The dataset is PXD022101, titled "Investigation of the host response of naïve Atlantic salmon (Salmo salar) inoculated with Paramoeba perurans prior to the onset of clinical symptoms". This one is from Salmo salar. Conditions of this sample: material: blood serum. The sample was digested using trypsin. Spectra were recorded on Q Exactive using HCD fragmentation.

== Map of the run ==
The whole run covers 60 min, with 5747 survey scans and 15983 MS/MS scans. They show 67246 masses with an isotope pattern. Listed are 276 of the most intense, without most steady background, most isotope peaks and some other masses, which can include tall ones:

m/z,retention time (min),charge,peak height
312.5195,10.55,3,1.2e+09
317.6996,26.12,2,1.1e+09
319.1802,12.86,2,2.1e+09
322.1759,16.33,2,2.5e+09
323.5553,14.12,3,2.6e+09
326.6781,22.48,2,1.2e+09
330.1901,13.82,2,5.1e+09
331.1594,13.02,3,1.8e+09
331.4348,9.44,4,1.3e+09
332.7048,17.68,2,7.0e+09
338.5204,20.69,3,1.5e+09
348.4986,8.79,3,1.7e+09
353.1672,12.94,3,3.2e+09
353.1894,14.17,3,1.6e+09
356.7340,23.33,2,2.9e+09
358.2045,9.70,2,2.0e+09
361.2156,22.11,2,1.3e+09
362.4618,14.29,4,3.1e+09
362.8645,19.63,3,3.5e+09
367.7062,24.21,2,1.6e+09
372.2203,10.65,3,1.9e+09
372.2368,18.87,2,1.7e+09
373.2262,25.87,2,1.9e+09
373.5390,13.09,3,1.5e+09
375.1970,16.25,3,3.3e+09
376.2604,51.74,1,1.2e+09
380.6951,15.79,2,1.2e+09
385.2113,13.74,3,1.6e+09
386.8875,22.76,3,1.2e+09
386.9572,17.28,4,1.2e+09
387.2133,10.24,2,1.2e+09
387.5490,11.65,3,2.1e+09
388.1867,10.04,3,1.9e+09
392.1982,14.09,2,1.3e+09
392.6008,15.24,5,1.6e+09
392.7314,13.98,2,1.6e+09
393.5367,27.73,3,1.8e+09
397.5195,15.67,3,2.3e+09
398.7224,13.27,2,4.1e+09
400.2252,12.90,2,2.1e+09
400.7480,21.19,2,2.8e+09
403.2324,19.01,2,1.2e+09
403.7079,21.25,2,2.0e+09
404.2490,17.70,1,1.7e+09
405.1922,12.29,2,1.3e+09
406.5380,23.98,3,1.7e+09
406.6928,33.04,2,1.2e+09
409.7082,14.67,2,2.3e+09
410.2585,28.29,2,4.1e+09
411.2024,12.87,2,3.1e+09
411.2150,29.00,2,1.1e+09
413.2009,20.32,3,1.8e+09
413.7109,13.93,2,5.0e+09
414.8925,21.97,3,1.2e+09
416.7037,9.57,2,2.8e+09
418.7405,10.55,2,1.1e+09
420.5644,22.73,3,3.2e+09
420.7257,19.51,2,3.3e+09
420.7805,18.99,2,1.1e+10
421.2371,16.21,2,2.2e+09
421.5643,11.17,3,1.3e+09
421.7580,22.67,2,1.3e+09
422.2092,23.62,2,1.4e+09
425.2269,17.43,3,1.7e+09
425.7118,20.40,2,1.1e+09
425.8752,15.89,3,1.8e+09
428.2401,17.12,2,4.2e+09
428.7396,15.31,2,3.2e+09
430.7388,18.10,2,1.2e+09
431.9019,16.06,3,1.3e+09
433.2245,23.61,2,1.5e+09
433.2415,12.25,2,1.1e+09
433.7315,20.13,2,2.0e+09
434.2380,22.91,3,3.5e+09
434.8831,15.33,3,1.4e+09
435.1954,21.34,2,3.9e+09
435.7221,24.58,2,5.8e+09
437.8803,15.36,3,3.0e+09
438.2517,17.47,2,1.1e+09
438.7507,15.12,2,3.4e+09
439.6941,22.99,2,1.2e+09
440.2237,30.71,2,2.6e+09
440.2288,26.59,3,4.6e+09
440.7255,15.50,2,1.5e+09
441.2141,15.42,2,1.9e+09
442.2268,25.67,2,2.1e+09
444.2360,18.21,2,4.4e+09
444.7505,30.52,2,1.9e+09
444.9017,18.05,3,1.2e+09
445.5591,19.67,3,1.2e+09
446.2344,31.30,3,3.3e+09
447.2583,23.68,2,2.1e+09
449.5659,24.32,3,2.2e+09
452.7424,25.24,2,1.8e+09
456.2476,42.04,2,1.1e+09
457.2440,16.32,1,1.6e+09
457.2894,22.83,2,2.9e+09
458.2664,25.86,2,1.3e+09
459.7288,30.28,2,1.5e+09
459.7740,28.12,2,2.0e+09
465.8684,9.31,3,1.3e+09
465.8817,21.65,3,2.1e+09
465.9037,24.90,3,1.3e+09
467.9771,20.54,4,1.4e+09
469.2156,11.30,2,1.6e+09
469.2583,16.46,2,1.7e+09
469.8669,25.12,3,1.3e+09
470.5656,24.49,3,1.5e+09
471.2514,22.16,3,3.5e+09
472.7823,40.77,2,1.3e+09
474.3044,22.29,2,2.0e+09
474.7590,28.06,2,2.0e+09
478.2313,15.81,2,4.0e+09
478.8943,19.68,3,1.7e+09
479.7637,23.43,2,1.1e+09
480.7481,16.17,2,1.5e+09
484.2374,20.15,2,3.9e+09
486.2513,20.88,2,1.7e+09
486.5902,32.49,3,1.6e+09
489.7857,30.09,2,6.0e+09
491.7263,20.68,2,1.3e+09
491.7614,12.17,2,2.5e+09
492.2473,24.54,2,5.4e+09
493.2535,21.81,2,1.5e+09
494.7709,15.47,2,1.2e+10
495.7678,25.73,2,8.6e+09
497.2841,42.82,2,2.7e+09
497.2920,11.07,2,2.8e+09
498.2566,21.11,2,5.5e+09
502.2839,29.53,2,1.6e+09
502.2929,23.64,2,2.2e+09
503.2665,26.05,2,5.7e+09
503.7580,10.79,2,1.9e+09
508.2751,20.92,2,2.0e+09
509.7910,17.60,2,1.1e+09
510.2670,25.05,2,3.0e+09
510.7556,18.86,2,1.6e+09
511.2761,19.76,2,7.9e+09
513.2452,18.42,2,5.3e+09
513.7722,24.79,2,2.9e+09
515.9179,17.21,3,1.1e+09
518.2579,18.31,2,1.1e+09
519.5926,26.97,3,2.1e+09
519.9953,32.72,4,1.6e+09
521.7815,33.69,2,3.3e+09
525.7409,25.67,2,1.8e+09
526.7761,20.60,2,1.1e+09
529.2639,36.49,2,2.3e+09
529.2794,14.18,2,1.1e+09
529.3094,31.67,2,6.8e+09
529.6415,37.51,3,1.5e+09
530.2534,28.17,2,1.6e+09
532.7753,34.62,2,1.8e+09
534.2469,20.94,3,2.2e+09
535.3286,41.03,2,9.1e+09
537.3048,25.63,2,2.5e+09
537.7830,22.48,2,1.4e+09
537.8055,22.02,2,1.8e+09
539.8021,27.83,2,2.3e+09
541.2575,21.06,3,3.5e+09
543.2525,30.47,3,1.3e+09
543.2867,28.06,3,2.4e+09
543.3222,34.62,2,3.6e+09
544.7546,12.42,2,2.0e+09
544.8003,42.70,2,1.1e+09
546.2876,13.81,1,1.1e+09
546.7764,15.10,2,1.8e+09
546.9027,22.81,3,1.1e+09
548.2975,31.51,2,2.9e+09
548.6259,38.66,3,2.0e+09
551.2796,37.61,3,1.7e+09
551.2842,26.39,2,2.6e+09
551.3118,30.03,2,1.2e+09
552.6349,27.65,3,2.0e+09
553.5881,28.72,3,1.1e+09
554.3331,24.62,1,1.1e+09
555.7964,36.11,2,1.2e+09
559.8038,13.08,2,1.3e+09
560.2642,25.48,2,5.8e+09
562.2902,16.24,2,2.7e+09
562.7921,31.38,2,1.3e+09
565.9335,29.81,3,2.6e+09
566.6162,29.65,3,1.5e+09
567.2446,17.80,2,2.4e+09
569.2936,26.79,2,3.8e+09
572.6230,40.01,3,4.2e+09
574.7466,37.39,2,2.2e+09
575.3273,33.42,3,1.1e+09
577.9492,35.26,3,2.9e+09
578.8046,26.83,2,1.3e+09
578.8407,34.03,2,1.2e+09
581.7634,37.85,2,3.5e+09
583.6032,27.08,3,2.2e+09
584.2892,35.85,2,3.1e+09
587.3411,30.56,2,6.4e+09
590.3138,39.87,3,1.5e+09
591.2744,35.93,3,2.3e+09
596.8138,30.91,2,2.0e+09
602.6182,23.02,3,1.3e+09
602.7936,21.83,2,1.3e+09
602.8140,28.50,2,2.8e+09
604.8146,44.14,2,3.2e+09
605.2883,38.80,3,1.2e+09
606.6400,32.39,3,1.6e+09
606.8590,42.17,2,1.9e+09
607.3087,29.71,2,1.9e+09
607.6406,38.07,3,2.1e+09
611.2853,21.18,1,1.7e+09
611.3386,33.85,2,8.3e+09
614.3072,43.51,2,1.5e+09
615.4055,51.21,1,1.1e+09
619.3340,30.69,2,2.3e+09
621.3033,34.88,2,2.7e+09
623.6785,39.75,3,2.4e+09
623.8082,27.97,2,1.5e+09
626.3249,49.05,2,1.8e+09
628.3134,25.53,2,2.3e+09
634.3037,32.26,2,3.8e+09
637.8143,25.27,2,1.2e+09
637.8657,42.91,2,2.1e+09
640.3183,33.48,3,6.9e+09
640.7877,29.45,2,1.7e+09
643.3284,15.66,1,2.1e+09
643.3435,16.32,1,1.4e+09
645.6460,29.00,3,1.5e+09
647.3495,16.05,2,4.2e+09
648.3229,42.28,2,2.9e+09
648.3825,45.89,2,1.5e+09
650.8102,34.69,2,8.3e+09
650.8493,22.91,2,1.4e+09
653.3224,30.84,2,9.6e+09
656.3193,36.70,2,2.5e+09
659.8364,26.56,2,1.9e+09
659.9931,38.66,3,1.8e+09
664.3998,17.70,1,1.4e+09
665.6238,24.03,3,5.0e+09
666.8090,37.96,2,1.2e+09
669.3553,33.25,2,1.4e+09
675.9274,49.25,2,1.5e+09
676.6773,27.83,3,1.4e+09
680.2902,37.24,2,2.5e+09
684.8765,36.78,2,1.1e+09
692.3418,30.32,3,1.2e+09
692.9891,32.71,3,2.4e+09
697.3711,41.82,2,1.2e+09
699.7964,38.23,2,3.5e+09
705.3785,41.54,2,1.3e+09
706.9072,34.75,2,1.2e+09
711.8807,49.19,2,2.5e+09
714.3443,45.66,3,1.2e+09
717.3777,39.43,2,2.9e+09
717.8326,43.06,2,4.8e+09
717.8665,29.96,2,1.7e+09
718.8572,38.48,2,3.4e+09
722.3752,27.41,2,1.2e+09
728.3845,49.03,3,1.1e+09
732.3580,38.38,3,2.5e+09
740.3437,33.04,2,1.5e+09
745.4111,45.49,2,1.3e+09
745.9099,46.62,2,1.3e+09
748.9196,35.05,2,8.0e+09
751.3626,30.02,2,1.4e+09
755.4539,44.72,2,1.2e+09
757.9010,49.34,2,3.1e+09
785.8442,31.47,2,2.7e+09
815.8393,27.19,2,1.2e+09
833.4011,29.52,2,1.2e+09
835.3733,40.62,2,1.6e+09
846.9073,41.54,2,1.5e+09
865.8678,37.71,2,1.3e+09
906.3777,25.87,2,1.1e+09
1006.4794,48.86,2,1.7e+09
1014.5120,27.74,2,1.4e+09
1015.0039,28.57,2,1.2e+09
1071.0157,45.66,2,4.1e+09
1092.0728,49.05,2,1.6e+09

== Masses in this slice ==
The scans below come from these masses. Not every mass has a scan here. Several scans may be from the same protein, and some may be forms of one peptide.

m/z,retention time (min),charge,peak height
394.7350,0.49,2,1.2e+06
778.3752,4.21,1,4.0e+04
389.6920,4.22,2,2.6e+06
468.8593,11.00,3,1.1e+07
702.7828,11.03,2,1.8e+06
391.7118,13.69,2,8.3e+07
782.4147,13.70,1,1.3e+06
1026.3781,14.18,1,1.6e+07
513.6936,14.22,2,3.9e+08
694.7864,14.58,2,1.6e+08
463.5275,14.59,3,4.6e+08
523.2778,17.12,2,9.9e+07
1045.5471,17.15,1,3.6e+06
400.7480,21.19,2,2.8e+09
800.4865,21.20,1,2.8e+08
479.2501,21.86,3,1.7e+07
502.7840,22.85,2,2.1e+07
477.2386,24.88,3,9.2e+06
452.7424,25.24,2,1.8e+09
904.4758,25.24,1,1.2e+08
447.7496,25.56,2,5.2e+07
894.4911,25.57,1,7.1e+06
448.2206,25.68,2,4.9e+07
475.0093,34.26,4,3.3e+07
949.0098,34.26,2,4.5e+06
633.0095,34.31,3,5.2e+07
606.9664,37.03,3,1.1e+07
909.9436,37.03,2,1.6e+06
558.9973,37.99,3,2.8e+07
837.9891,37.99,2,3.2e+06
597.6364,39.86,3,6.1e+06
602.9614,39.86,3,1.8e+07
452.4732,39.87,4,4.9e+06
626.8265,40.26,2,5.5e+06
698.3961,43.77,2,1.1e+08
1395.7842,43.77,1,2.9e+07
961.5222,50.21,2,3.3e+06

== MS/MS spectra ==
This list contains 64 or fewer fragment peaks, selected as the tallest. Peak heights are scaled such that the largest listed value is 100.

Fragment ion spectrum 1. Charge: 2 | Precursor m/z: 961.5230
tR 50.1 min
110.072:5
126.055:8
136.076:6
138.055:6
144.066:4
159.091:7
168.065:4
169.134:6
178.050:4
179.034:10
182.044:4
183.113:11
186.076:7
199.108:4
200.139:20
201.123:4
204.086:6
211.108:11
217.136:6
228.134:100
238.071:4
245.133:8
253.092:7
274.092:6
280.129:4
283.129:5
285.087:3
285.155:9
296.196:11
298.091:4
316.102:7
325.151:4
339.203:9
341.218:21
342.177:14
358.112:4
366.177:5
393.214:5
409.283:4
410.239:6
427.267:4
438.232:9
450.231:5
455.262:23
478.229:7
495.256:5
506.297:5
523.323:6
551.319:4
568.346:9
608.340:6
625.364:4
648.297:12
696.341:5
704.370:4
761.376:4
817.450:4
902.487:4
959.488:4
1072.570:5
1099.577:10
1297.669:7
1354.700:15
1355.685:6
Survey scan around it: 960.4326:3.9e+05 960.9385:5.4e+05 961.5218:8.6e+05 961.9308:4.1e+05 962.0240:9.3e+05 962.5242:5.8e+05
Putative peptide: INLNLGPTPIQIHDLTY (0.99)
Fragment assignments:
* 110.072 = immonium H
* 136.076 = immonium Y
* 199.108 = int. PT
* 200.139 = a2
* 211.108 = b2-NH3
* 228.134 = b2
* 253.092 = int. HD
* 283.129 = y2
* 285.155 = int. NLG
* 339.203 = int. PIQ
* 341.218 = b3
* 342.177 = int. NLN
* 366.177 = int. IHD
* 427.267 = a4
* 438.232 = b4-NH3
* 455.262 = b4
* 551.319 = b5-NH3
* 568.346 = b5
* 608.340 = b6-NH3
* 625.364 = b6
* 648.297 = y5
* 704.370 = int. PIQIHD
* 761.376 = y6
* 1099.577 = y9
* 1297.669 = y11
* 1354.700 = y12

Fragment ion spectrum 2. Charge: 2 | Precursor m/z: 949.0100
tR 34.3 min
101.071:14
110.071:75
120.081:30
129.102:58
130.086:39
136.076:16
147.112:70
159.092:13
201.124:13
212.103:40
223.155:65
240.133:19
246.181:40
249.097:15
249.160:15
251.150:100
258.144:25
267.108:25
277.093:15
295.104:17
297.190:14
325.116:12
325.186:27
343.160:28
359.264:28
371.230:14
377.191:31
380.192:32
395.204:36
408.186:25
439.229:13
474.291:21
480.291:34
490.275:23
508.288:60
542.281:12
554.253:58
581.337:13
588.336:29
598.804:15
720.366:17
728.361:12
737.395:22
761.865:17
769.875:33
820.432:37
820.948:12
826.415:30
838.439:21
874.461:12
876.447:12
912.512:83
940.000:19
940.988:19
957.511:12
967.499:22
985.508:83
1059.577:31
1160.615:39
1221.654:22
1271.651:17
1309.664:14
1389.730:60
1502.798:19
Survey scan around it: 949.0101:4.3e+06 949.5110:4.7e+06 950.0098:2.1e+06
Putative peptide: KEHITQTFPNINDLVK (0.99)
Fragment assignments:
* 101.071 = immonium Q
* 110.071 = immonium H
* 120.081 = immonium F
* 129.102 = y1-H2O
* 130.086 = y1-NH3
* 147.112 = y1
* 212.103 = int. PN
* 223.155 = int. HI-CO
* 240.133 = b2-H2O
* 246.181 = y2
* 249.097 = int. EH-H2O
* 251.150 = int. HI
* 258.144 = b2
* 267.108 = int. EH
* 325.186 = int. PNI
* 343.160 = int. IND
* 359.264 = y3
* 377.191 = b3-H2O
* 380.192 = int. EHI
* 395.204 = b3
* 439.229 = int. PNIN
* 474.291 = y4
* 480.291 = a4
* 490.275 = b4-H2O
* 508.288 = b4
* 554.253 = int. PNIND
* 588.336 = y5
* 598.804 = b10++
* 720.366 = b6-NH3
* 737.395 = b6
* 769.875 = b13++
* 820.432 = y14++
* 826.415 = b14++
* 838.439 = b7
* 876.447 = y15-NH3++
* 912.512 = y8
* 940.000 = precursor-H2O++
* 957.511 = a8
* 967.499 = b8-H2O
* 985.508 = b8
* 1059.577 = y9
* 1160.615 = y10
* 1271.651 = y11-NH3
* 1309.664 = b11
* 1389.730 = y12
* 1502.798 = y13

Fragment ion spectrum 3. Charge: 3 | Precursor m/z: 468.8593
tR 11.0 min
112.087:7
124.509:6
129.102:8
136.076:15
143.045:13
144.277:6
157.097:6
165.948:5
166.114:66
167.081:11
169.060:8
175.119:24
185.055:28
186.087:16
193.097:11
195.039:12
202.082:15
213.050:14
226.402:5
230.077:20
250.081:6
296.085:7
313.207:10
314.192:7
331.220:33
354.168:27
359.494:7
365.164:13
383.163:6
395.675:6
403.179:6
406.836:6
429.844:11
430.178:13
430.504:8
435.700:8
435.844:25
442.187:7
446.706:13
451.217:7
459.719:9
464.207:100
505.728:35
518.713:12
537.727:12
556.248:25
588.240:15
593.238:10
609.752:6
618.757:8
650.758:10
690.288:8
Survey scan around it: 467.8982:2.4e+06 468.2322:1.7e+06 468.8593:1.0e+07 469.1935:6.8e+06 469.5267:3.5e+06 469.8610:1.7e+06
Putative peptide: DNTM(+15.99)GYTC(+57.02)DRR (0.99)
Fragment assignments:
* 112.087 = immonium R-NH3
* 136.076 = immonium Y
* 166.114 = y2++
* 175.119 = y1
* 202.082 = a2
* 213.050 = b2-NH3
* 230.077 = b2
* 313.207 = y2-H2O
* 314.192 = y2-NH3
* 331.220 = y2
* 354.168 = y5++
* 435.700 = y6++
* 464.207 = y7++
* 505.728 = y8-CH4SO++
* 537.727 = y8++

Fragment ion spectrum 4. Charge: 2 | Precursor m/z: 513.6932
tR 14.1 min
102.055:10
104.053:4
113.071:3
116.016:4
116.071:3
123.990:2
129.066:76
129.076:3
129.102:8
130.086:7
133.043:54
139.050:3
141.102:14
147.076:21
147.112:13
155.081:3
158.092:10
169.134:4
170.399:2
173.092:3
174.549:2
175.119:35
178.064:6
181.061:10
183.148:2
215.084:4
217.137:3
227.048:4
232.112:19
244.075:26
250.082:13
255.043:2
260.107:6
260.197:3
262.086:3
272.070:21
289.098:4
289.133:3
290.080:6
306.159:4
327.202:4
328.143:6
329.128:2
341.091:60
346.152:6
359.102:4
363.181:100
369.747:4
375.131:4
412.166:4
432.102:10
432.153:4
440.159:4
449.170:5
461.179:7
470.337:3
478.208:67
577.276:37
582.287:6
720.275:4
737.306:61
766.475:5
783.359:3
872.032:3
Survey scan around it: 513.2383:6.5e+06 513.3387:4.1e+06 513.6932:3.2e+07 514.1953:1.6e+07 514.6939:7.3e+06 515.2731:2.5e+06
Putative peptide: EC(+57.02)C(+57.02)VDGMR (0.99)
Fragment assignments:
* 102.055 = a1
* 104.053 = immonium M
* 133.043 = immonium C(cam)
* 158.092 = y1-NH3
* 175.119 = y1
* 232.112 = int. C(+57.02)V-CO
* 260.107 = int. C(+57.02)V
* 262.086 = a2
* 272.070 = b2-H2O
* 289.133 = y2-NH3
* 290.080 = b2
* 306.159 = y2
* 346.152 = y3-NH3
* 363.181 = y3
* 375.131 = int. C(+57.02)VD
* 432.102 = b3-H2O
* 432.153 = int. C(+57.02)VDG
* 449.170 = y7++
* 461.179 = y4-NH3
* 478.208 = y4
* 577.276 = y5
* 720.275 = y6-NH3
* 737.306 = y6

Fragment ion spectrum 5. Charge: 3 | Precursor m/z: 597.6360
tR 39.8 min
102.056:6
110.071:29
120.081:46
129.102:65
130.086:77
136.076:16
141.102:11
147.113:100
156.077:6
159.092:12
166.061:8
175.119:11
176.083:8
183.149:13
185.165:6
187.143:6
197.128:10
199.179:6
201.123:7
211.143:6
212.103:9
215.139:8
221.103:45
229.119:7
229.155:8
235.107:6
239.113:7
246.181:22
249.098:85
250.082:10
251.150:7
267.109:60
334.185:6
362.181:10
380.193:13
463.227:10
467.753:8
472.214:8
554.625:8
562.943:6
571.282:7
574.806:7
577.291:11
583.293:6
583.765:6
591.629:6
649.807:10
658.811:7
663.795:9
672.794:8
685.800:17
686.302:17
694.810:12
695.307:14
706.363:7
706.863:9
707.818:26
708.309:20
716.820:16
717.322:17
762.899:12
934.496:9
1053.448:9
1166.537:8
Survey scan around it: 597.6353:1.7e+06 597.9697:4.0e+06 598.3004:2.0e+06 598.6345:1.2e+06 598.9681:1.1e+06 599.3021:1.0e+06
Putative peptide: EHITQTFPNINDLVK, carrying a sodium ion in place of a proton (+21.982 Da) at an undetermined site (0.40)
Fragment assignments:
* 102.056 = a1
* 110.071 = immonium H
* 120.081 = immonium F
* 129.102 = y1-H2O
* 130.086 = y1-NH3
* 147.113 = y1
* 187.143 = int. IT-CO
* 197.128 = int. IT-H2O
* 212.103 = int. PN
* 215.139 = int. IT
* 229.155 = y2-NH3
* 239.113 = a2
* 246.181 = y2
* 249.098 = b2-H2O
* 251.150 = int. HI
* 267.109 = b2
* 362.181 = b3-H2O
* 380.193 = b3
* 463.227 = b4-H2O
* 467.753 = y8++
* 554.625 = y14+++
* 583.293 = y10-NH3++
* 706.363 = y12++
* 706.863 = y12++ iso1
* 707.818 = b12-H2O++
* 708.309 = b12-NH3++
* 716.820 = b12++
* 717.322 = b12++ iso1
* 762.899 = y13++
* 934.496 = y8

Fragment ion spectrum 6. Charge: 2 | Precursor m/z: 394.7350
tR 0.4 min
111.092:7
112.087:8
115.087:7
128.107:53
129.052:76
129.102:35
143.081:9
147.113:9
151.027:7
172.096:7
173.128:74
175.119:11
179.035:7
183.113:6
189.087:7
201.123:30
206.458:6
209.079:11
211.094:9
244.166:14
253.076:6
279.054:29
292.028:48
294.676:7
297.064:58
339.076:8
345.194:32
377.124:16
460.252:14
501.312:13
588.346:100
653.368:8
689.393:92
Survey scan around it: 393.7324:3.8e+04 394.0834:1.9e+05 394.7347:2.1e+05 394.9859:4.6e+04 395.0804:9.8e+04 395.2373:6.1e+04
Putative peptide: VTSTRPK (0.99)
Fragment assignments:
* 112.087 = immonium R-NH3
* 129.102 = y1-H2O
* 147.113 = y1
* 173.128 = a2
* 183.113 = b2-H2O
* 189.087 = int. TS
* 201.123 = b2
* 244.166 = y2
* 294.676 = y5++
* 501.312 = y4
* 588.346 = y5
* 689.393 = y6

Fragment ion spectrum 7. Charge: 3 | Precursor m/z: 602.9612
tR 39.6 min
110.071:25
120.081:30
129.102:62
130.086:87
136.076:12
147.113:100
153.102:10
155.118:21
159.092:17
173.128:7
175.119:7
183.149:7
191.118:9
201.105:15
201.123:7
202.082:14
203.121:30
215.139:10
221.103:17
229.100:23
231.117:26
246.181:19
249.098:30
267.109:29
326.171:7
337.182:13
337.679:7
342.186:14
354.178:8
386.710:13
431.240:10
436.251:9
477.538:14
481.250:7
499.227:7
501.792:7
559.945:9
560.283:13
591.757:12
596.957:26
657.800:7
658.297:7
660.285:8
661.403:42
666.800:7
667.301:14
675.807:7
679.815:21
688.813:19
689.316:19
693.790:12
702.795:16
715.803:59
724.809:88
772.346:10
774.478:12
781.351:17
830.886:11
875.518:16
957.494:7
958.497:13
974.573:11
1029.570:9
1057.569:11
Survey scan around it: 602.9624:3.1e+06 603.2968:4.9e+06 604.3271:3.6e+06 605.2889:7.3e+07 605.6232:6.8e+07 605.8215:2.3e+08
Putative peptide: EHITQTFPNINDLVK with a calcium ion in place of two protons (+37.947 Da) (unlocalised) (0.30)
Fragment assignments:
* 110.071 = immonium H
* 120.081 = immonium F
* 129.102 = y1-H2O
* 130.086 = y1-NH3
* 147.113 = y1
* 215.139 = int. IT
* 246.181 = y2
* 249.098 = b2-H2O
* 267.109 = b2
* 559.945 = y14+++
* 560.283 = y14+++ iso1
* 596.957 = precursor-H2O+++
* 715.803 = b12-H2O++
* 724.809 = b12++
* 772.346 = b13-H2O++
* 781.351 = b13++
* 830.886 = b14++

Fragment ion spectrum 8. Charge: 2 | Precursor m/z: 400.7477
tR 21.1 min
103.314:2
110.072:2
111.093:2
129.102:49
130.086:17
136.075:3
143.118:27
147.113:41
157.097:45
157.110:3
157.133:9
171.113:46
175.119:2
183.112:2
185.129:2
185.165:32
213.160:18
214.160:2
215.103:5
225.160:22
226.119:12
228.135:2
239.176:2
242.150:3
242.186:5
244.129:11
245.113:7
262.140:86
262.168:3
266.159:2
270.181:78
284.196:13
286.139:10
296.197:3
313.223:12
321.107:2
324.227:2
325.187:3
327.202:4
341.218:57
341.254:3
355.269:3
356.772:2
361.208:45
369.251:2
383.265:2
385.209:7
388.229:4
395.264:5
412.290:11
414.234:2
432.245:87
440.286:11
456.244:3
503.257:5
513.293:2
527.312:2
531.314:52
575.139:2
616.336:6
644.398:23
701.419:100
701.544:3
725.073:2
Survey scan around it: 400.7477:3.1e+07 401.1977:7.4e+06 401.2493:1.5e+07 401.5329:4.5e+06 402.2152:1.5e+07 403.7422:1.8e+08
Putative peptide: VGLVAVDK (0.99)
Fragment assignments:
* 129.102 = a2
* 130.086 = y1-NH3
* 143.118 = int. GL-CO
* 147.113 = y1
* 157.097 = b2
* 171.113 = int. GL
* 185.165 = int. LV-CO
* 213.160 = int. LV
* 215.103 = int. VD
* 242.186 = a3
* 244.129 = y2-H2O
* 245.113 = y2-NH3
* 262.140 = y2
* 266.159 = y5++
* 270.181 = b3
* 284.196 = int. LVA
* 286.139 = int. AVD
* 341.218 = int. GLVA
* 341.254 = a4
* 361.208 = y3
* 369.251 = b4
* 383.265 = int. LVAV
* 385.209 = int. VAVD
* 412.290 = a5
* 414.234 = y4-H2O
* 432.245 = y4
* 440.286 = b5
* 531.314 = y5
* 644.398 = y6
* 701.419 = y7

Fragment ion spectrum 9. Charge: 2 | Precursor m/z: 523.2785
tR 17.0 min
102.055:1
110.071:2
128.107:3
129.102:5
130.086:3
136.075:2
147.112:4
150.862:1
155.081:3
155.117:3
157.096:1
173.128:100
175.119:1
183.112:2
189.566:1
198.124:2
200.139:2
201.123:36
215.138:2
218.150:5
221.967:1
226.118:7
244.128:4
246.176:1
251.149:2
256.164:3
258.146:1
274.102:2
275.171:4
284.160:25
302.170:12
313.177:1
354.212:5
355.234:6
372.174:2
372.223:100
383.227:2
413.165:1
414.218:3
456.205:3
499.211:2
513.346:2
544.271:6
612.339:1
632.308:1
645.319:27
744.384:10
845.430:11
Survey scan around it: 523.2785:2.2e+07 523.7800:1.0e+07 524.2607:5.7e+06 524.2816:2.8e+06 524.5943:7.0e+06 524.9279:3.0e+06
Putative peptide: SLTVTGDPGAK (0.99)
Fragment assignments:
* 129.102 = y1-H2O
* 130.086 = y1-NH3
* 147.112 = y1
* 155.081 = int. PG
* 173.128 = a2
* 183.112 = b2-H2O
* 200.139 = y2-H2O
* 201.123 = b2
* 215.138 = int. LT
* 218.150 = y2
* 226.118 = int. PGA
* 244.128 = y5++
* 258.146 = y3-NH3
* 274.102 = int. TGD
* 275.171 = y3
* 284.160 = b3-H2O
* 302.170 = b3
* 354.212 = y4-H2O
* 372.223 = y4
* 383.227 = b4-H2O
* 414.218 = y9-H2O++
* 544.271 = y6
* 645.319 = y7
* 744.384 = y8
* 845.430 = y9

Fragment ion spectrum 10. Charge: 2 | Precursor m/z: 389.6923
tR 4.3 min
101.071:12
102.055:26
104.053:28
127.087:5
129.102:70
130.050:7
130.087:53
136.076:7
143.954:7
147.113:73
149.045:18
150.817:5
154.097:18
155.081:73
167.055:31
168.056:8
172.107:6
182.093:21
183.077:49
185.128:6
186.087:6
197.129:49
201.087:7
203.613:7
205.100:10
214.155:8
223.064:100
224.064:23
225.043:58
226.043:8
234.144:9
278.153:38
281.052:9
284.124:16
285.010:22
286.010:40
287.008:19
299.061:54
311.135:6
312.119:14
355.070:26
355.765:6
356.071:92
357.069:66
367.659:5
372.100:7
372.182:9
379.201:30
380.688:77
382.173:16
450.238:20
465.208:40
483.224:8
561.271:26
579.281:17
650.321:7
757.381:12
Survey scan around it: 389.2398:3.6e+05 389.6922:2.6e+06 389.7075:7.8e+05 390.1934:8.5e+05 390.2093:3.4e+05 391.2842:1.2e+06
Putative peptide: QAEATMK (0.99)
Fragment assignments:
* 101.071 = a1
* 102.055 = immonium E
* 104.053 = immonium M
* 129.102 = y1-H2O
* 130.087 = y1-NH3
* 147.113 = y1
* 172.107 = a2
* 182.093 = b2-H2O
* 183.077 = b2-NH3
* 278.153 = y2
* 311.135 = b3-H2O
* 312.119 = b3-NH3
* 379.201 = y3
* 380.688 = precursor-H2O++
* 382.173 = b4-H2O
* 450.238 = y4
* 483.224 = b5-H2O
* 561.271 = y5-H2O
* 579.281 = y5
* 650.321 = y6

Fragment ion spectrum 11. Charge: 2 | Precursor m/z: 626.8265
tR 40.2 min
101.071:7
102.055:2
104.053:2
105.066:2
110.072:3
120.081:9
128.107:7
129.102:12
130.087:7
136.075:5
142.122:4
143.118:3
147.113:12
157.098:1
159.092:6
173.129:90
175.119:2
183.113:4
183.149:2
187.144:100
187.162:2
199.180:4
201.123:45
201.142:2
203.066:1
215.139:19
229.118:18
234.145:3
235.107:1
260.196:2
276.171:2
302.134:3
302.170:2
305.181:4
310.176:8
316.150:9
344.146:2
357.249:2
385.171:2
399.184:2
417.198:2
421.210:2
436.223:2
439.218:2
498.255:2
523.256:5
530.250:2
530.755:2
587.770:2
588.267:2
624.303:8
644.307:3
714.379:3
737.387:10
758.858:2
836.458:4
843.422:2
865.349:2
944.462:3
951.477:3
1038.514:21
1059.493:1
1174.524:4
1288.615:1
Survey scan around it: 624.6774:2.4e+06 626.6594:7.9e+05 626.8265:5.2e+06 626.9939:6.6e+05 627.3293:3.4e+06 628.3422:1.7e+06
Putative peptide: TISDVITSMASK (0.99)
Fragment assignments:
* 104.053 = immonium M
* 129.102 = y1-H2O
* 130.087 = y1-NH3
* 147.113 = y1
* 173.129 = int. IS-CO
* 183.113 = int. IS-H2O
* 187.144 = a2
* 201.123 = int. IS
* 203.066 = int. SD
* 215.139 = b2
* 234.145 = y2
* 302.134 = int. SDV
* 302.170 = b3
* 305.181 = y3
* 316.150 = int. ISD
* 399.184 = b4-H2O
* 417.198 = b4
* 436.223 = y4
* 498.255 = b5-H2O
* 523.256 = y5
* 624.303 = y6
* 737.387 = y7
* 836.458 = y8
* 951.477 = y9
* 1038.514 = y10

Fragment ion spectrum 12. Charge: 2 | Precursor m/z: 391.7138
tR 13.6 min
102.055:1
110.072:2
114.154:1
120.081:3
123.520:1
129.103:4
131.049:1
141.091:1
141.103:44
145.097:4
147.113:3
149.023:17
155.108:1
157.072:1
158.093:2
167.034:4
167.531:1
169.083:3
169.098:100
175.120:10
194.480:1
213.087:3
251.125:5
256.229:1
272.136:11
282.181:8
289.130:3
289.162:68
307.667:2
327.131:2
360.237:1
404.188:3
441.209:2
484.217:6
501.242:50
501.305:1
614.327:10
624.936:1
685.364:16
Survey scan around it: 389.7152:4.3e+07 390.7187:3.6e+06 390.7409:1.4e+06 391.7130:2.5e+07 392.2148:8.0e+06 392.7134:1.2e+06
Putative peptide: PAIPDNR (0.90)
Fragment assignments:
* 141.103 = a2
* 158.093 = y1-NH3
* 169.098 = b2
* 175.120 = y1
* 213.087 = int. PD
* 251.125 = y4++
* 272.136 = y2-NH3
* 282.181 = b3
* 289.162 = y2
* 307.667 = y5++
* 327.131 = int. PDN
* 404.188 = y3
* 484.217 = y4-NH3
* 501.242 = y4
* 614.327 = y5
* 685.364 = y6

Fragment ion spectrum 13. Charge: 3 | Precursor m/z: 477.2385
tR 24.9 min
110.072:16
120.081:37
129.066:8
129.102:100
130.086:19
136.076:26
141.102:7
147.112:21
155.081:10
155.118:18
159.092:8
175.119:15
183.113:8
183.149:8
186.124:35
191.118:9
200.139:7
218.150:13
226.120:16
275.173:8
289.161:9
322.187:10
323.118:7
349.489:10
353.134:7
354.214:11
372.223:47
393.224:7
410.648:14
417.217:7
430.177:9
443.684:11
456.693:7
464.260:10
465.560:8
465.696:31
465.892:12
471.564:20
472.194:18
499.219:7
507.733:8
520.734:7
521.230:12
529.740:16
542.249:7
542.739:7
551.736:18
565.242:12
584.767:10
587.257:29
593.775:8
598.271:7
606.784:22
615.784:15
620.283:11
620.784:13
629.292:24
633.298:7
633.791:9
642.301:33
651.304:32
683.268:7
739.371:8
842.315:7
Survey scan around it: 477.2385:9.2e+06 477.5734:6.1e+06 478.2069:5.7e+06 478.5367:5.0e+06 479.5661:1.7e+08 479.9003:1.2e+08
Against scan 9, the neutral mass is about 384.15 Da heavier. Recurring here: scan 9's y1, y2, y3 and y4.
Putative peptide: KAFSLTVTGDPGAK and a calcium ion in place of two protons (+37.947 Da), position not fixed by the fragments (0.90)
Fragment assignments:
* 120.081 = immonium F
* 129.102 = y1-H2O
* 130.086 = y1-NH3
* 147.112 = y1
* 183.113 = b2-NH3
* 200.139 = b2
* 218.150 = y2
* 226.120 = int. PGA
* 275.173 = y3
* 354.214 = y4-H2O
* 372.223 = y4
* 417.217 = b4-NH3
* 471.564 = precursor-NH3+++
* 520.734 = b10-H2O++
* 521.230 = b10-NH3++
* 529.740 = b10++
* 542.249 = y11++
* 598.271 = b12-NH3++
* 606.784 = b12++
* 615.784 = y12++
* 633.298 = b13-H2O++
* 633.791 = b13-NH3++
* 642.301 = b13++
* 651.304 = y13++
* 683.268 = y7

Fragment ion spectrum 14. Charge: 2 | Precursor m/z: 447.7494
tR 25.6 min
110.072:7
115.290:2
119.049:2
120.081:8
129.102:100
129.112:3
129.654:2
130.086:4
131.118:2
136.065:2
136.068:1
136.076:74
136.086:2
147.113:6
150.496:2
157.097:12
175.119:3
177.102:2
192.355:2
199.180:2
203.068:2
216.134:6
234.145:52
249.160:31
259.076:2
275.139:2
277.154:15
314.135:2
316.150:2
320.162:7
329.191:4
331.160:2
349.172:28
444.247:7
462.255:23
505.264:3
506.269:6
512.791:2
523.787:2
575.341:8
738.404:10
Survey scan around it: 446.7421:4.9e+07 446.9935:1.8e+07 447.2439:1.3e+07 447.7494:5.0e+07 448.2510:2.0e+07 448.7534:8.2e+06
Putative peptide: GVYILN(+0.98)SK (0.99)
Fragment assignments:
* 129.102 = a2
* 130.086 = y1-NH3
* 136.076 = immonium Y
* 147.113 = y1
* 157.097 = b2
* 203.068 = int. N(+0.98)S
* 216.134 = y2-H2O
* 234.145 = y2
* 249.160 = int. YI-CO
* 277.154 = int. YI
* 316.150 = int. LN(+0.98)S
* 320.162 = b3
* 331.160 = y3-H2O
* 349.172 = y3
* 444.247 = y4-H2O
* 462.255 = y4
* 505.264 = int. YILN(+0.98)
* 575.341 = y5
* 738.404 = y6

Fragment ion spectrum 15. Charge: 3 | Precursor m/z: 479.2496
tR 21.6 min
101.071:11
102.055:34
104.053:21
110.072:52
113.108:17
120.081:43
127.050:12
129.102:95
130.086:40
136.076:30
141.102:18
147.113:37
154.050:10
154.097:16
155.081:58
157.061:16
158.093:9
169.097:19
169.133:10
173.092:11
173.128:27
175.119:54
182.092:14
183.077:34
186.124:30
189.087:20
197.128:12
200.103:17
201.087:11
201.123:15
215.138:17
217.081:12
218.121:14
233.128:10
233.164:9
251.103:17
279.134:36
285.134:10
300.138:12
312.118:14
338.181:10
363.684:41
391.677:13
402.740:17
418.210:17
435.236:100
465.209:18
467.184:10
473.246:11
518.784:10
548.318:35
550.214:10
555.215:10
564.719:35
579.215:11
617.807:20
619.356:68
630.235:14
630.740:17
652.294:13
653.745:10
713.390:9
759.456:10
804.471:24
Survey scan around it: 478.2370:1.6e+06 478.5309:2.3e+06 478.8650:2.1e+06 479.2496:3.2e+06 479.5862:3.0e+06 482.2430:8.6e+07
Putative peptide: QAEATMK(+57.02)ALPYR (0.90)
Fragment assignments:
* 101.071 = a1
* 102.055 = immonium E
* 104.053 = immonium M
* 136.076 = immonium Y
* 158.093 = y1-NH3
* 175.119 = y1
* 182.092 = b2-H2O
* 183.077 = b2-NH3
* 200.103 = b2
* 218.121 = y3++
* 312.118 = b3-NH3
* 338.181 = y2
* 402.740 = y6++
* 418.210 = y3-NH3
* 435.236 = y3
* 473.246 = precursor-H2O+++
* 518.784 = y8++
* 548.318 = y4
* 619.356 = y5
* 804.471 = y6

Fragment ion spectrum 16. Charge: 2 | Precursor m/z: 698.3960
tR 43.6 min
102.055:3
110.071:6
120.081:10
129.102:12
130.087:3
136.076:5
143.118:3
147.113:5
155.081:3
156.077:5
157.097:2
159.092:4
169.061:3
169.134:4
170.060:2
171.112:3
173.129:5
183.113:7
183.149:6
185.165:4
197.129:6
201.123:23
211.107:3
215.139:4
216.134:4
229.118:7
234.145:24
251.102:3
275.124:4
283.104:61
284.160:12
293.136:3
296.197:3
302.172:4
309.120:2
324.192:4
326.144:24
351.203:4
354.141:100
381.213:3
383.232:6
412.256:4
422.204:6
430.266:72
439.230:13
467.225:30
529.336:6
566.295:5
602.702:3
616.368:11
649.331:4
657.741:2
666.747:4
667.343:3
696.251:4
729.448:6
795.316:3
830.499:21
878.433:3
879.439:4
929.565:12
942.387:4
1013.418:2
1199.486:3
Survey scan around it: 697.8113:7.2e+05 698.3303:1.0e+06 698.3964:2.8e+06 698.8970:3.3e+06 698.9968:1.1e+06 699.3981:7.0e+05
Putative peptide: (-17.03)-QGNALVTLSVPVSK (0.99)
Fragment assignments:
* 129.102 = y1-H2O
* 130.087 = y1-NH3
* 147.113 = y1
* 169.061 = b2
* 169.134 = int. VP-CO
* 173.129 = int. VT-CO
* 183.113 = int. VT-H2O
* 197.129 = int. VP
* 201.123 = int. VT
* 215.139 = int. TL
* 216.134 = y2-H2O
* 234.145 = y2
* 283.104 = b3
* 284.160 = int. SVP
* 296.197 = int. VPV
* 302.172 = int. TLS
* 326.144 = a4
* 354.141 = b4
* 383.232 = int. SVPV
* 412.256 = y4-H2O
* 430.266 = y4
* 439.230 = a5
* 467.225 = b5
* 529.336 = y5
* 566.295 = b6
* 616.368 = y6
* 649.331 = b7-H2O
* 667.343 = b7
* 729.448 = y7
* 830.499 = y8
* 929.565 = y9

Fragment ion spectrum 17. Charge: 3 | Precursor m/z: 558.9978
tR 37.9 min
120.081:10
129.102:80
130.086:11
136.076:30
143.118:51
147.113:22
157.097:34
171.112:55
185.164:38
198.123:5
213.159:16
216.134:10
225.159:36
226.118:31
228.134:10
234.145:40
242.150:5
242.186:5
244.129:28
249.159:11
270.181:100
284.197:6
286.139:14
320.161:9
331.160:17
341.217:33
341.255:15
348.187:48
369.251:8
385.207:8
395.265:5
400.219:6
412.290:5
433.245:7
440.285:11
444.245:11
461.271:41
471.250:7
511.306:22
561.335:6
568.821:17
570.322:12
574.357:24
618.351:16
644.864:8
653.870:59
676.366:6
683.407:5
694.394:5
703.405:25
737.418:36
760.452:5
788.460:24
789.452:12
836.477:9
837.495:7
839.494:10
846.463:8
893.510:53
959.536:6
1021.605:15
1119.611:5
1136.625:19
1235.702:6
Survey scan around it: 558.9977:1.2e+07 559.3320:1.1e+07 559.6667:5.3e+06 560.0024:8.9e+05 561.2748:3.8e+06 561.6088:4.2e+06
Against scan 8, this peptide measures about 874.49 Da heavier. The peaks in common include that scan's b2, b3, b4, b5 and y1. Moved by the same mass, divided by the ion's charge: that scan's y2 to 1136.625 (y10 here), y3 to 1235.702 (y11 here), y5++ to 703.405 (y13++ here).
Putative peptide: VGLVAVDKGVYILNSK (0.99)
Fragment assignments:
* 129.102 = a2
* 130.086 = y1-NH3
* 136.076 = immonium Y
* 143.118 = int. GL-CO
* 147.113 = y1
* 157.097 = b2
* 171.112 = int. GL
* 185.164 = int. LV-CO
* 213.159 = int. LV
* 216.134 = y2-H2O
* 228.134 = int. LN
* 234.145 = y2
* 242.186 = a3
* 244.129 = int. DK
* 270.181 = b3
* 284.197 = int. LVA
* 286.139 = int. AVD
* 320.161 = int. GVY
* 331.160 = y3-NH3
* 341.217 = int. ILN
* 341.255 = a4
* 348.187 = y3
* 369.251 = b4
* 385.207 = int. VAVD
* 400.219 = int. VDKG
* 412.290 = a5
* 433.245 = int. GVYI
* 440.285 = b5
* 444.245 = y4-NH3
* 461.271 = y4
* 511.306 = y9++
* 568.821 = y10++
* 574.357 = y5
* 618.351 = y11++
* 644.864 = y12-H2O++
* 653.870 = y12++
* 694.394 = y13-H2O++
* 703.405 = y13++
* 737.418 = y6
* 788.460 = y15++
* 836.477 = y7
* 839.494 = b9
* 893.510 = y8
* 1021.605 = y9
* 1119.611 = y10-NH3
* 1136.625 = y10
* 1235.702 = y11

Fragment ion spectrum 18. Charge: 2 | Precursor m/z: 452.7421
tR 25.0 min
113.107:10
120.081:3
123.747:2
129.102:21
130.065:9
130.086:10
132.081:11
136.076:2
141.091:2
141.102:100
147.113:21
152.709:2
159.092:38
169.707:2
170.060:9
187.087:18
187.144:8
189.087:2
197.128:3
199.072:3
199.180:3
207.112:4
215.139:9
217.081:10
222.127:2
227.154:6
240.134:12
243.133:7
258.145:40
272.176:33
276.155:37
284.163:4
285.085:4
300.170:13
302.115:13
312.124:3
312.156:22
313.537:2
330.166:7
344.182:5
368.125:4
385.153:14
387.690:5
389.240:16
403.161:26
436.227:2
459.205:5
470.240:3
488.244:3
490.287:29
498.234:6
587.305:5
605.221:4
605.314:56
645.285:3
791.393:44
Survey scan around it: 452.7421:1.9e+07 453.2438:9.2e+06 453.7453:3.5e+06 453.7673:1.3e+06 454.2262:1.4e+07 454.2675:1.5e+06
Putative peptide: IWDTIEK (0.99)
Fragment assignments:
* 129.102 = y1-H2O
* 130.086 = y1-NH3
* 147.113 = y1
* 159.092 = immonium W
* 187.144 = int. TI-CO
* 189.087 = int. DT-CO
* 197.128 = int. TI-H2O
* 199.072 = int. DT-H2O
* 215.139 = int. TI
* 217.081 = int. DT
* 243.133 = int. IE
* 258.145 = y2-H2O
* 272.176 = a2
* 276.155 = y2
* 300.170 = b2
* 302.115 = int. WD
* 312.156 = int. DTI-H2O
* 330.166 = int. DTI
* 344.182 = int. TIE
* 385.153 = int. WDT-H2O
* 387.690 = y6-NH3++
* 389.240 = y3
* 403.161 = int. WDT
* 459.205 = int. DTIE
* 490.287 = y4
* 498.234 = b4-H2O
* 587.305 = y5-H2O
* 605.314 = y5
* 791.393 = y6

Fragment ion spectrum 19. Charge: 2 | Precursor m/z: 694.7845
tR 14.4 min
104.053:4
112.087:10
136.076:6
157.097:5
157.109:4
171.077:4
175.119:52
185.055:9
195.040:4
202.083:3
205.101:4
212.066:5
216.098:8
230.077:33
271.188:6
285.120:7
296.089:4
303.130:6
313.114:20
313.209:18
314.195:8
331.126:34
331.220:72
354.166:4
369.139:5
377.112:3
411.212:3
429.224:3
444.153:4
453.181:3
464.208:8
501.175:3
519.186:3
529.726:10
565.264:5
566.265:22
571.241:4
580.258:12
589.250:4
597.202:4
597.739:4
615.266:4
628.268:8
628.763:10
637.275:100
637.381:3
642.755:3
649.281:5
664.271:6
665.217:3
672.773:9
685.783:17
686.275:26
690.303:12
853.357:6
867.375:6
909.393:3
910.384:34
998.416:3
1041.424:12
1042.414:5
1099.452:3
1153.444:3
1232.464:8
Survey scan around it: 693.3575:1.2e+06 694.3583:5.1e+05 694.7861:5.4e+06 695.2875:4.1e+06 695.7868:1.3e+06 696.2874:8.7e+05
Relative to scan 3, this peptide measures about 16.00 Da lighter. Recurring here: scan 3's b2, y1, y2, y5++ and y7++. Moved by the same mass, divided by the ion's charge: that scan's y8++ to 529.726.
Putative peptide: DNTMGYTC(+57.02)DRR (0.99)
Fragment assignments:
* 104.053 = immonium M
* 112.087 = immonium R-NH3
* 136.076 = immonium Y
* 157.109 = y1-H2O
* 175.119 = y1
* 202.083 = a2
* 212.066 = b2-H2O
* 216.098 = int. NT
* 230.077 = b2
* 303.130 = a3
* 313.114 = b3-H2O
* 313.209 = y2-H2O
* 314.195 = y2-NH3
* 331.126 = b3
* 331.220 = y2
* 354.166 = y5++
* 377.112 = int. TC(+57.02)D
* 429.224 = y3-NH3
* 444.153 = b4-H2O
* 453.181 = int. TMGY
* 464.208 = y7++
* 501.175 = b5-H2O
* 519.186 = b5
* 529.726 = y8++
* 580.258 = y9++
* 589.250 = y4-NH3
* 628.268 = y10-H2O++
* 628.763 = y10-NH3++
* 637.275 = y10++
* 665.217 = b6-NH3
* 685.783 = precursor-H2O++
* 686.275 = precursor-NH3++
* 690.303 = y5-NH3
* 853.357 = y6-NH3
* 909.393 = y7-H2O
* 910.384 = y7-NH3
* 1041.424 = y8-NH3

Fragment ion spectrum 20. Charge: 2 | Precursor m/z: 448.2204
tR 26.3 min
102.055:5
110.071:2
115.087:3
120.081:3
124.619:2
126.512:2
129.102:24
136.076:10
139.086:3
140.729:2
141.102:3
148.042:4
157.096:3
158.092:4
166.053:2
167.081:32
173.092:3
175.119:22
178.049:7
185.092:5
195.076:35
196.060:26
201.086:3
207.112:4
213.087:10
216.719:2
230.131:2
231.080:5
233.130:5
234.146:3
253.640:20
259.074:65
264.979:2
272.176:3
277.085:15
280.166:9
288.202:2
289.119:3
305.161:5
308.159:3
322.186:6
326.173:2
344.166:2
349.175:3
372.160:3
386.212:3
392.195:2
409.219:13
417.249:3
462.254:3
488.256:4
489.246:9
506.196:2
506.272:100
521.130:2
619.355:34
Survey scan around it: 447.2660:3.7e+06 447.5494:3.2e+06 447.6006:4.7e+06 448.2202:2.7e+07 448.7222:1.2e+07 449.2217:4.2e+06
Putative peptide: EM(+15.99)LPSFR (0.99)
Fragment assignments:
* 102.055 = a1
* 120.081 = immonium F
* 157.096 = int. PS-CO
* 158.092 = y1-NH3
* 167.081 = int. PS-H2O
* 175.119 = y1
* 185.092 = int. PS
* 213.087 = b2-CH4SO
* 253.640 = y4++
* 259.074 = b2-H2O
* 277.085 = b2
* 305.161 = y2-NH3
* 322.186 = y2
* 326.173 = b3-CH4SO
* 372.160 = b3-H2O
* 392.195 = y3-NH3
* 409.219 = y3
* 489.246 = y4-NH3
* 506.272 = y4
* 619.355 = y5

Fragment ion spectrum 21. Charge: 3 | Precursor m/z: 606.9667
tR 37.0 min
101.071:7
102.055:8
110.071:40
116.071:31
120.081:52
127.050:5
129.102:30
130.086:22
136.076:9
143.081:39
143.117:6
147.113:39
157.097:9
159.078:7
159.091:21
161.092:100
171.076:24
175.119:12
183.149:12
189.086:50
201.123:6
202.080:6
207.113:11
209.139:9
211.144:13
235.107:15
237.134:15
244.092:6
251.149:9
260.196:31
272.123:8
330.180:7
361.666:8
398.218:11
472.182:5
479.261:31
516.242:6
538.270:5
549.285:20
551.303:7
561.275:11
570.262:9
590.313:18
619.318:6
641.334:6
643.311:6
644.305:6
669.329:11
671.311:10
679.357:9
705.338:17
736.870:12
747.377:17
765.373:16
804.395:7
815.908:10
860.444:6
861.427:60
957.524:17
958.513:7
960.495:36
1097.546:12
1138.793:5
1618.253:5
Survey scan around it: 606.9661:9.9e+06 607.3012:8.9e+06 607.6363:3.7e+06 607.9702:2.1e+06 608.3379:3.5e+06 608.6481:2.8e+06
Putative peptide: TSTGN(+0.98)FLHVGVDSNELK (0.99)
Fragment assignments:
* 102.055 = immonium E
* 110.071 = immonium H
* 120.081 = immonium F
* 129.102 = y1-H2O
* 130.086 = y1-NH3
* 147.113 = y1
* 157.097 = int. VG
* 159.078 = int. TG
* 161.092 = a2
* 171.076 = b2-H2O
* 189.086 = b2
* 202.080 = int. SN
* 209.139 = int. HV-CO
* 237.134 = int. HV
* 244.092 = int. NE
* 251.149 = int. LH
* 260.196 = y2
* 272.123 = b3-H2O
* 398.218 = int. FLH
* 549.285 = y10++
* 590.313 = y5
* 679.357 = y12++
* 705.338 = y6
* 736.870 = y13++
* 765.373 = y14++
* 815.908 = y15++
* 861.427 = y8
* 960.495 = y9
* 1097.546 = y10

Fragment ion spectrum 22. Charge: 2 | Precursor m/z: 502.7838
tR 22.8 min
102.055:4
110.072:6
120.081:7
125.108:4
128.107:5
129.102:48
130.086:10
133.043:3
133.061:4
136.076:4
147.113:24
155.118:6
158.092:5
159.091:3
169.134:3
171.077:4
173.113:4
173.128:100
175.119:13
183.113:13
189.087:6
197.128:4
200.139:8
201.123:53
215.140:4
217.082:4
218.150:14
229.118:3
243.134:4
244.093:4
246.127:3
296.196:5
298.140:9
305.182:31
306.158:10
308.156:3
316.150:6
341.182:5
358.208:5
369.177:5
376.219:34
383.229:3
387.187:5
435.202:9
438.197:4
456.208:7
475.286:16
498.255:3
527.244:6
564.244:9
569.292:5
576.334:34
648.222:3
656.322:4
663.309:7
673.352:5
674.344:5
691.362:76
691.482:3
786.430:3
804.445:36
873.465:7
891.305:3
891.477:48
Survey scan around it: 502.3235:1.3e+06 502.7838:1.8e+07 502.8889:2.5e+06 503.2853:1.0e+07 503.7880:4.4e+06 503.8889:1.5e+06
Putative peptide: ISLN(+0.98)TVASAK (0.99)
Fragment assignments:
* 129.102 = y1-H2O
* 130.086 = y1-NH3
* 147.113 = y1
* 173.128 = a2
* 183.113 = b2-H2O
* 189.087 = int. N(+0.98)T-CO
* 200.139 = y2-H2O
* 201.123 = b2
* 217.082 = int. N(+0.98)T
* 218.150 = y2
* 229.118 = int. LN(+0.98)
* 296.196 = b3-H2O
* 298.140 = int. SLN(+0.98)-H2O
* 305.182 = y3
* 316.150 = int. SLN(+0.98)
* 358.208 = y4-H2O
* 376.219 = y4
* 387.187 = int. N(+0.98)TVA
* 475.286 = y5
* 576.334 = y6
* 673.352 = y7-H2O
* 691.362 = y7
* 786.430 = y8-H2O
* 804.445 = y8
* 873.465 = y9-H2O
* 891.477 = y9

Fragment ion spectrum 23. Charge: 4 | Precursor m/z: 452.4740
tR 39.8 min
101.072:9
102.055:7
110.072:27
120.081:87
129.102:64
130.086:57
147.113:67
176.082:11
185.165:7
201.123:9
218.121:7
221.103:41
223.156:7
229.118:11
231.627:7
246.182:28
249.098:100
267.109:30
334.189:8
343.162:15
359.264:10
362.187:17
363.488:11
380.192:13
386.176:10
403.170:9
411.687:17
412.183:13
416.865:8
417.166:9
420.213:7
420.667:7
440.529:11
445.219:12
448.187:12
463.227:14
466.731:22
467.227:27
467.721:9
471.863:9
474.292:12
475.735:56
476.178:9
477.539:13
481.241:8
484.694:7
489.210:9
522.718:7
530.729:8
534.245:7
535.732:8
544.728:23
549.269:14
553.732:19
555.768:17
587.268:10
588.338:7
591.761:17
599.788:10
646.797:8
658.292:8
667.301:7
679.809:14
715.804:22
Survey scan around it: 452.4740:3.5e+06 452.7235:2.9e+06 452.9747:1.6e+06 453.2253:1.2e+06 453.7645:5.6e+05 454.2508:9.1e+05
Putative peptide: no peptide assigned

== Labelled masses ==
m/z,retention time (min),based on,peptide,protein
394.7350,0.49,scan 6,VTSTRPK,Complement C3 (A0A1S3QRL5)
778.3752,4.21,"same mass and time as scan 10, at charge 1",QAEATMK,Complement C3 (A0A1S3QRL5)
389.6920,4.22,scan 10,QAEATMK,Complement C3 (A0A1S3QRL5)
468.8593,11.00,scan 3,DNTM(+15.99)GYTC(+57.02)DRR,Complement C3 (A0A1S3QRL5)
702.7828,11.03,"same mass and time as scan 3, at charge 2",DNTM(+15.99)GYTC(+57.02)DRR,Complement C3 (A0A1S3QRL5)
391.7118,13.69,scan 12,PAIPDNR,Complement C3 (A0A1S3QRL5)
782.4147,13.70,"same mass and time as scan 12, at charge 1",PAIPDNR,Complement C3 (A0A1S3QRL5)
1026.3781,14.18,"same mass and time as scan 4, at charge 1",EC(+57.02)C(+57.02)VDGMR,Complement C3 (A0A1S3QRL5)
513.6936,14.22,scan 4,EC(+57.02)C(+57.02)VDGMR,Complement C3 (A0A1S3QRL5)
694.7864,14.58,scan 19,DNTMGYTC(+57.02)DRR,Complement C3 (A0A1S3QRL5)
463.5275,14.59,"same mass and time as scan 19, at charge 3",DNTMGYTC(+57.02)DRR,Complement C3 (A0A1S3QRL5)
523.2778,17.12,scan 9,SLTVTGDPGAK,Complement C3 (A0A1S3QRL5)
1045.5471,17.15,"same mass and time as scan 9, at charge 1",SLTVTGDPGAK,Complement C3 (A0A1S3QRL5)
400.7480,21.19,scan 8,VGLVAVDK,Complement C3 (A0A1S3QRL5)
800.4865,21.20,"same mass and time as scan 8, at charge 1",VGLVAVDK,Complement C3 (A0A1S3QRL5)
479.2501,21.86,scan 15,QAEATMK(+57.02)ALPYR,Complement C3 (A0A1S3QRL5)
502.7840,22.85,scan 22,ISLN(+0.98)TVASAK,Complement C3 (A0A1S3QRL5)
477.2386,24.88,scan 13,KAFSLTVTGDPGAK + a calcium ion in place of two protons (+37.947 Da) (site open),Complement C3 (A0A1S3QRL5)
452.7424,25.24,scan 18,IWDTIEK,Complement C3 (A0A1S3QRL5)
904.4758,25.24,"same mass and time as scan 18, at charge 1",IWDTIEK,Complement C3 (A0A1S3QRL5)
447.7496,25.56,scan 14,GVYILN(+0.98)SK,Complement C3 (A0A1S3QRL5)
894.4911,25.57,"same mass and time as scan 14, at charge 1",GVYILN(+0.98)SK,Complement C3 (A0A1S3QRL5)
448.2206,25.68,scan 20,EM(+15.99)LPSFR,Complement C3 (A0A1S3QRL5)
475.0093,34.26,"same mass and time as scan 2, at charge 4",KEHITQTFPNINDLVK,Complement C3 (A0A1S3QRL5)
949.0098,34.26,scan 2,KEHITQTFPNINDLVK,Complement C3 (A0A1S3QRL5)
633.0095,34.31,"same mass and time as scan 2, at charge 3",KEHITQTFPNINDLVK,Complement C3 (A0A1S3QRL5)
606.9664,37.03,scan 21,TSTGN(+0.98)FLHVGVDSNELK,Complement C3 (A0A1S3QRL5)
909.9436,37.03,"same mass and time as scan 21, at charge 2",TSTGN(+0.98)FLHVGVDSNELK,Complement C3 (A0A1S3QRL5)
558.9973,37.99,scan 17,VGLVAVDKGVYILNSK,Complement C3 (A0A1S3QRL5)
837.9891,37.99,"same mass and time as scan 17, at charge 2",VGLVAVDKGVYILNSK,Complement C3 (A0A1S3QRL5)
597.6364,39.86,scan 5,EHITQTFPNINDLVK with a sodium ion in place of a proton (+21.982 Da); the site is not settled (only a guess),"Complement C3 (A0A1S3QRL5), if the peptide is right"
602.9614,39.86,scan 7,"EHITQTFPNINDLVK, carrying a calcium ion in place of two protons (+37.947 Da) at an undetermined site (only a guess)","Complement C3 (A0A1S3QRL5), if the peptide is right"
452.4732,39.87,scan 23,no label,-
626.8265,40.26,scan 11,TISDVITSMASK,Complement C3 (A0A1S3QRL5)
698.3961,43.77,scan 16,(-17.03)-QGNALVTLSVPVSK,Complement C3 (A0A1S3QRL5)
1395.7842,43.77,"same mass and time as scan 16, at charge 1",(-17.03)-QGNALVTLSVPVSK,Complement C3 (A0A1S3QRL5)
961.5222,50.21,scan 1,INLNLGPTPIQIHDLTY,Complement C3 (A0A1S3QRL5)

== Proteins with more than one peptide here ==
- Scans 1, 2, 3, 4, 6, 8, 9, 10, 11, 12, 13, 14, 15, 16, 17, 18, 19, 20, 21 and 22: 19 peptides of Complement C3 (LOC106595495, A0A1S3QRL5). These scans cover residues 319-334, 421-430, 441-476, 483-499, 516-536, 567-573, 580-609, 617-623, 674-685 and 692-710 of its 1664 residues. Scans 5 and 7 may belong here too.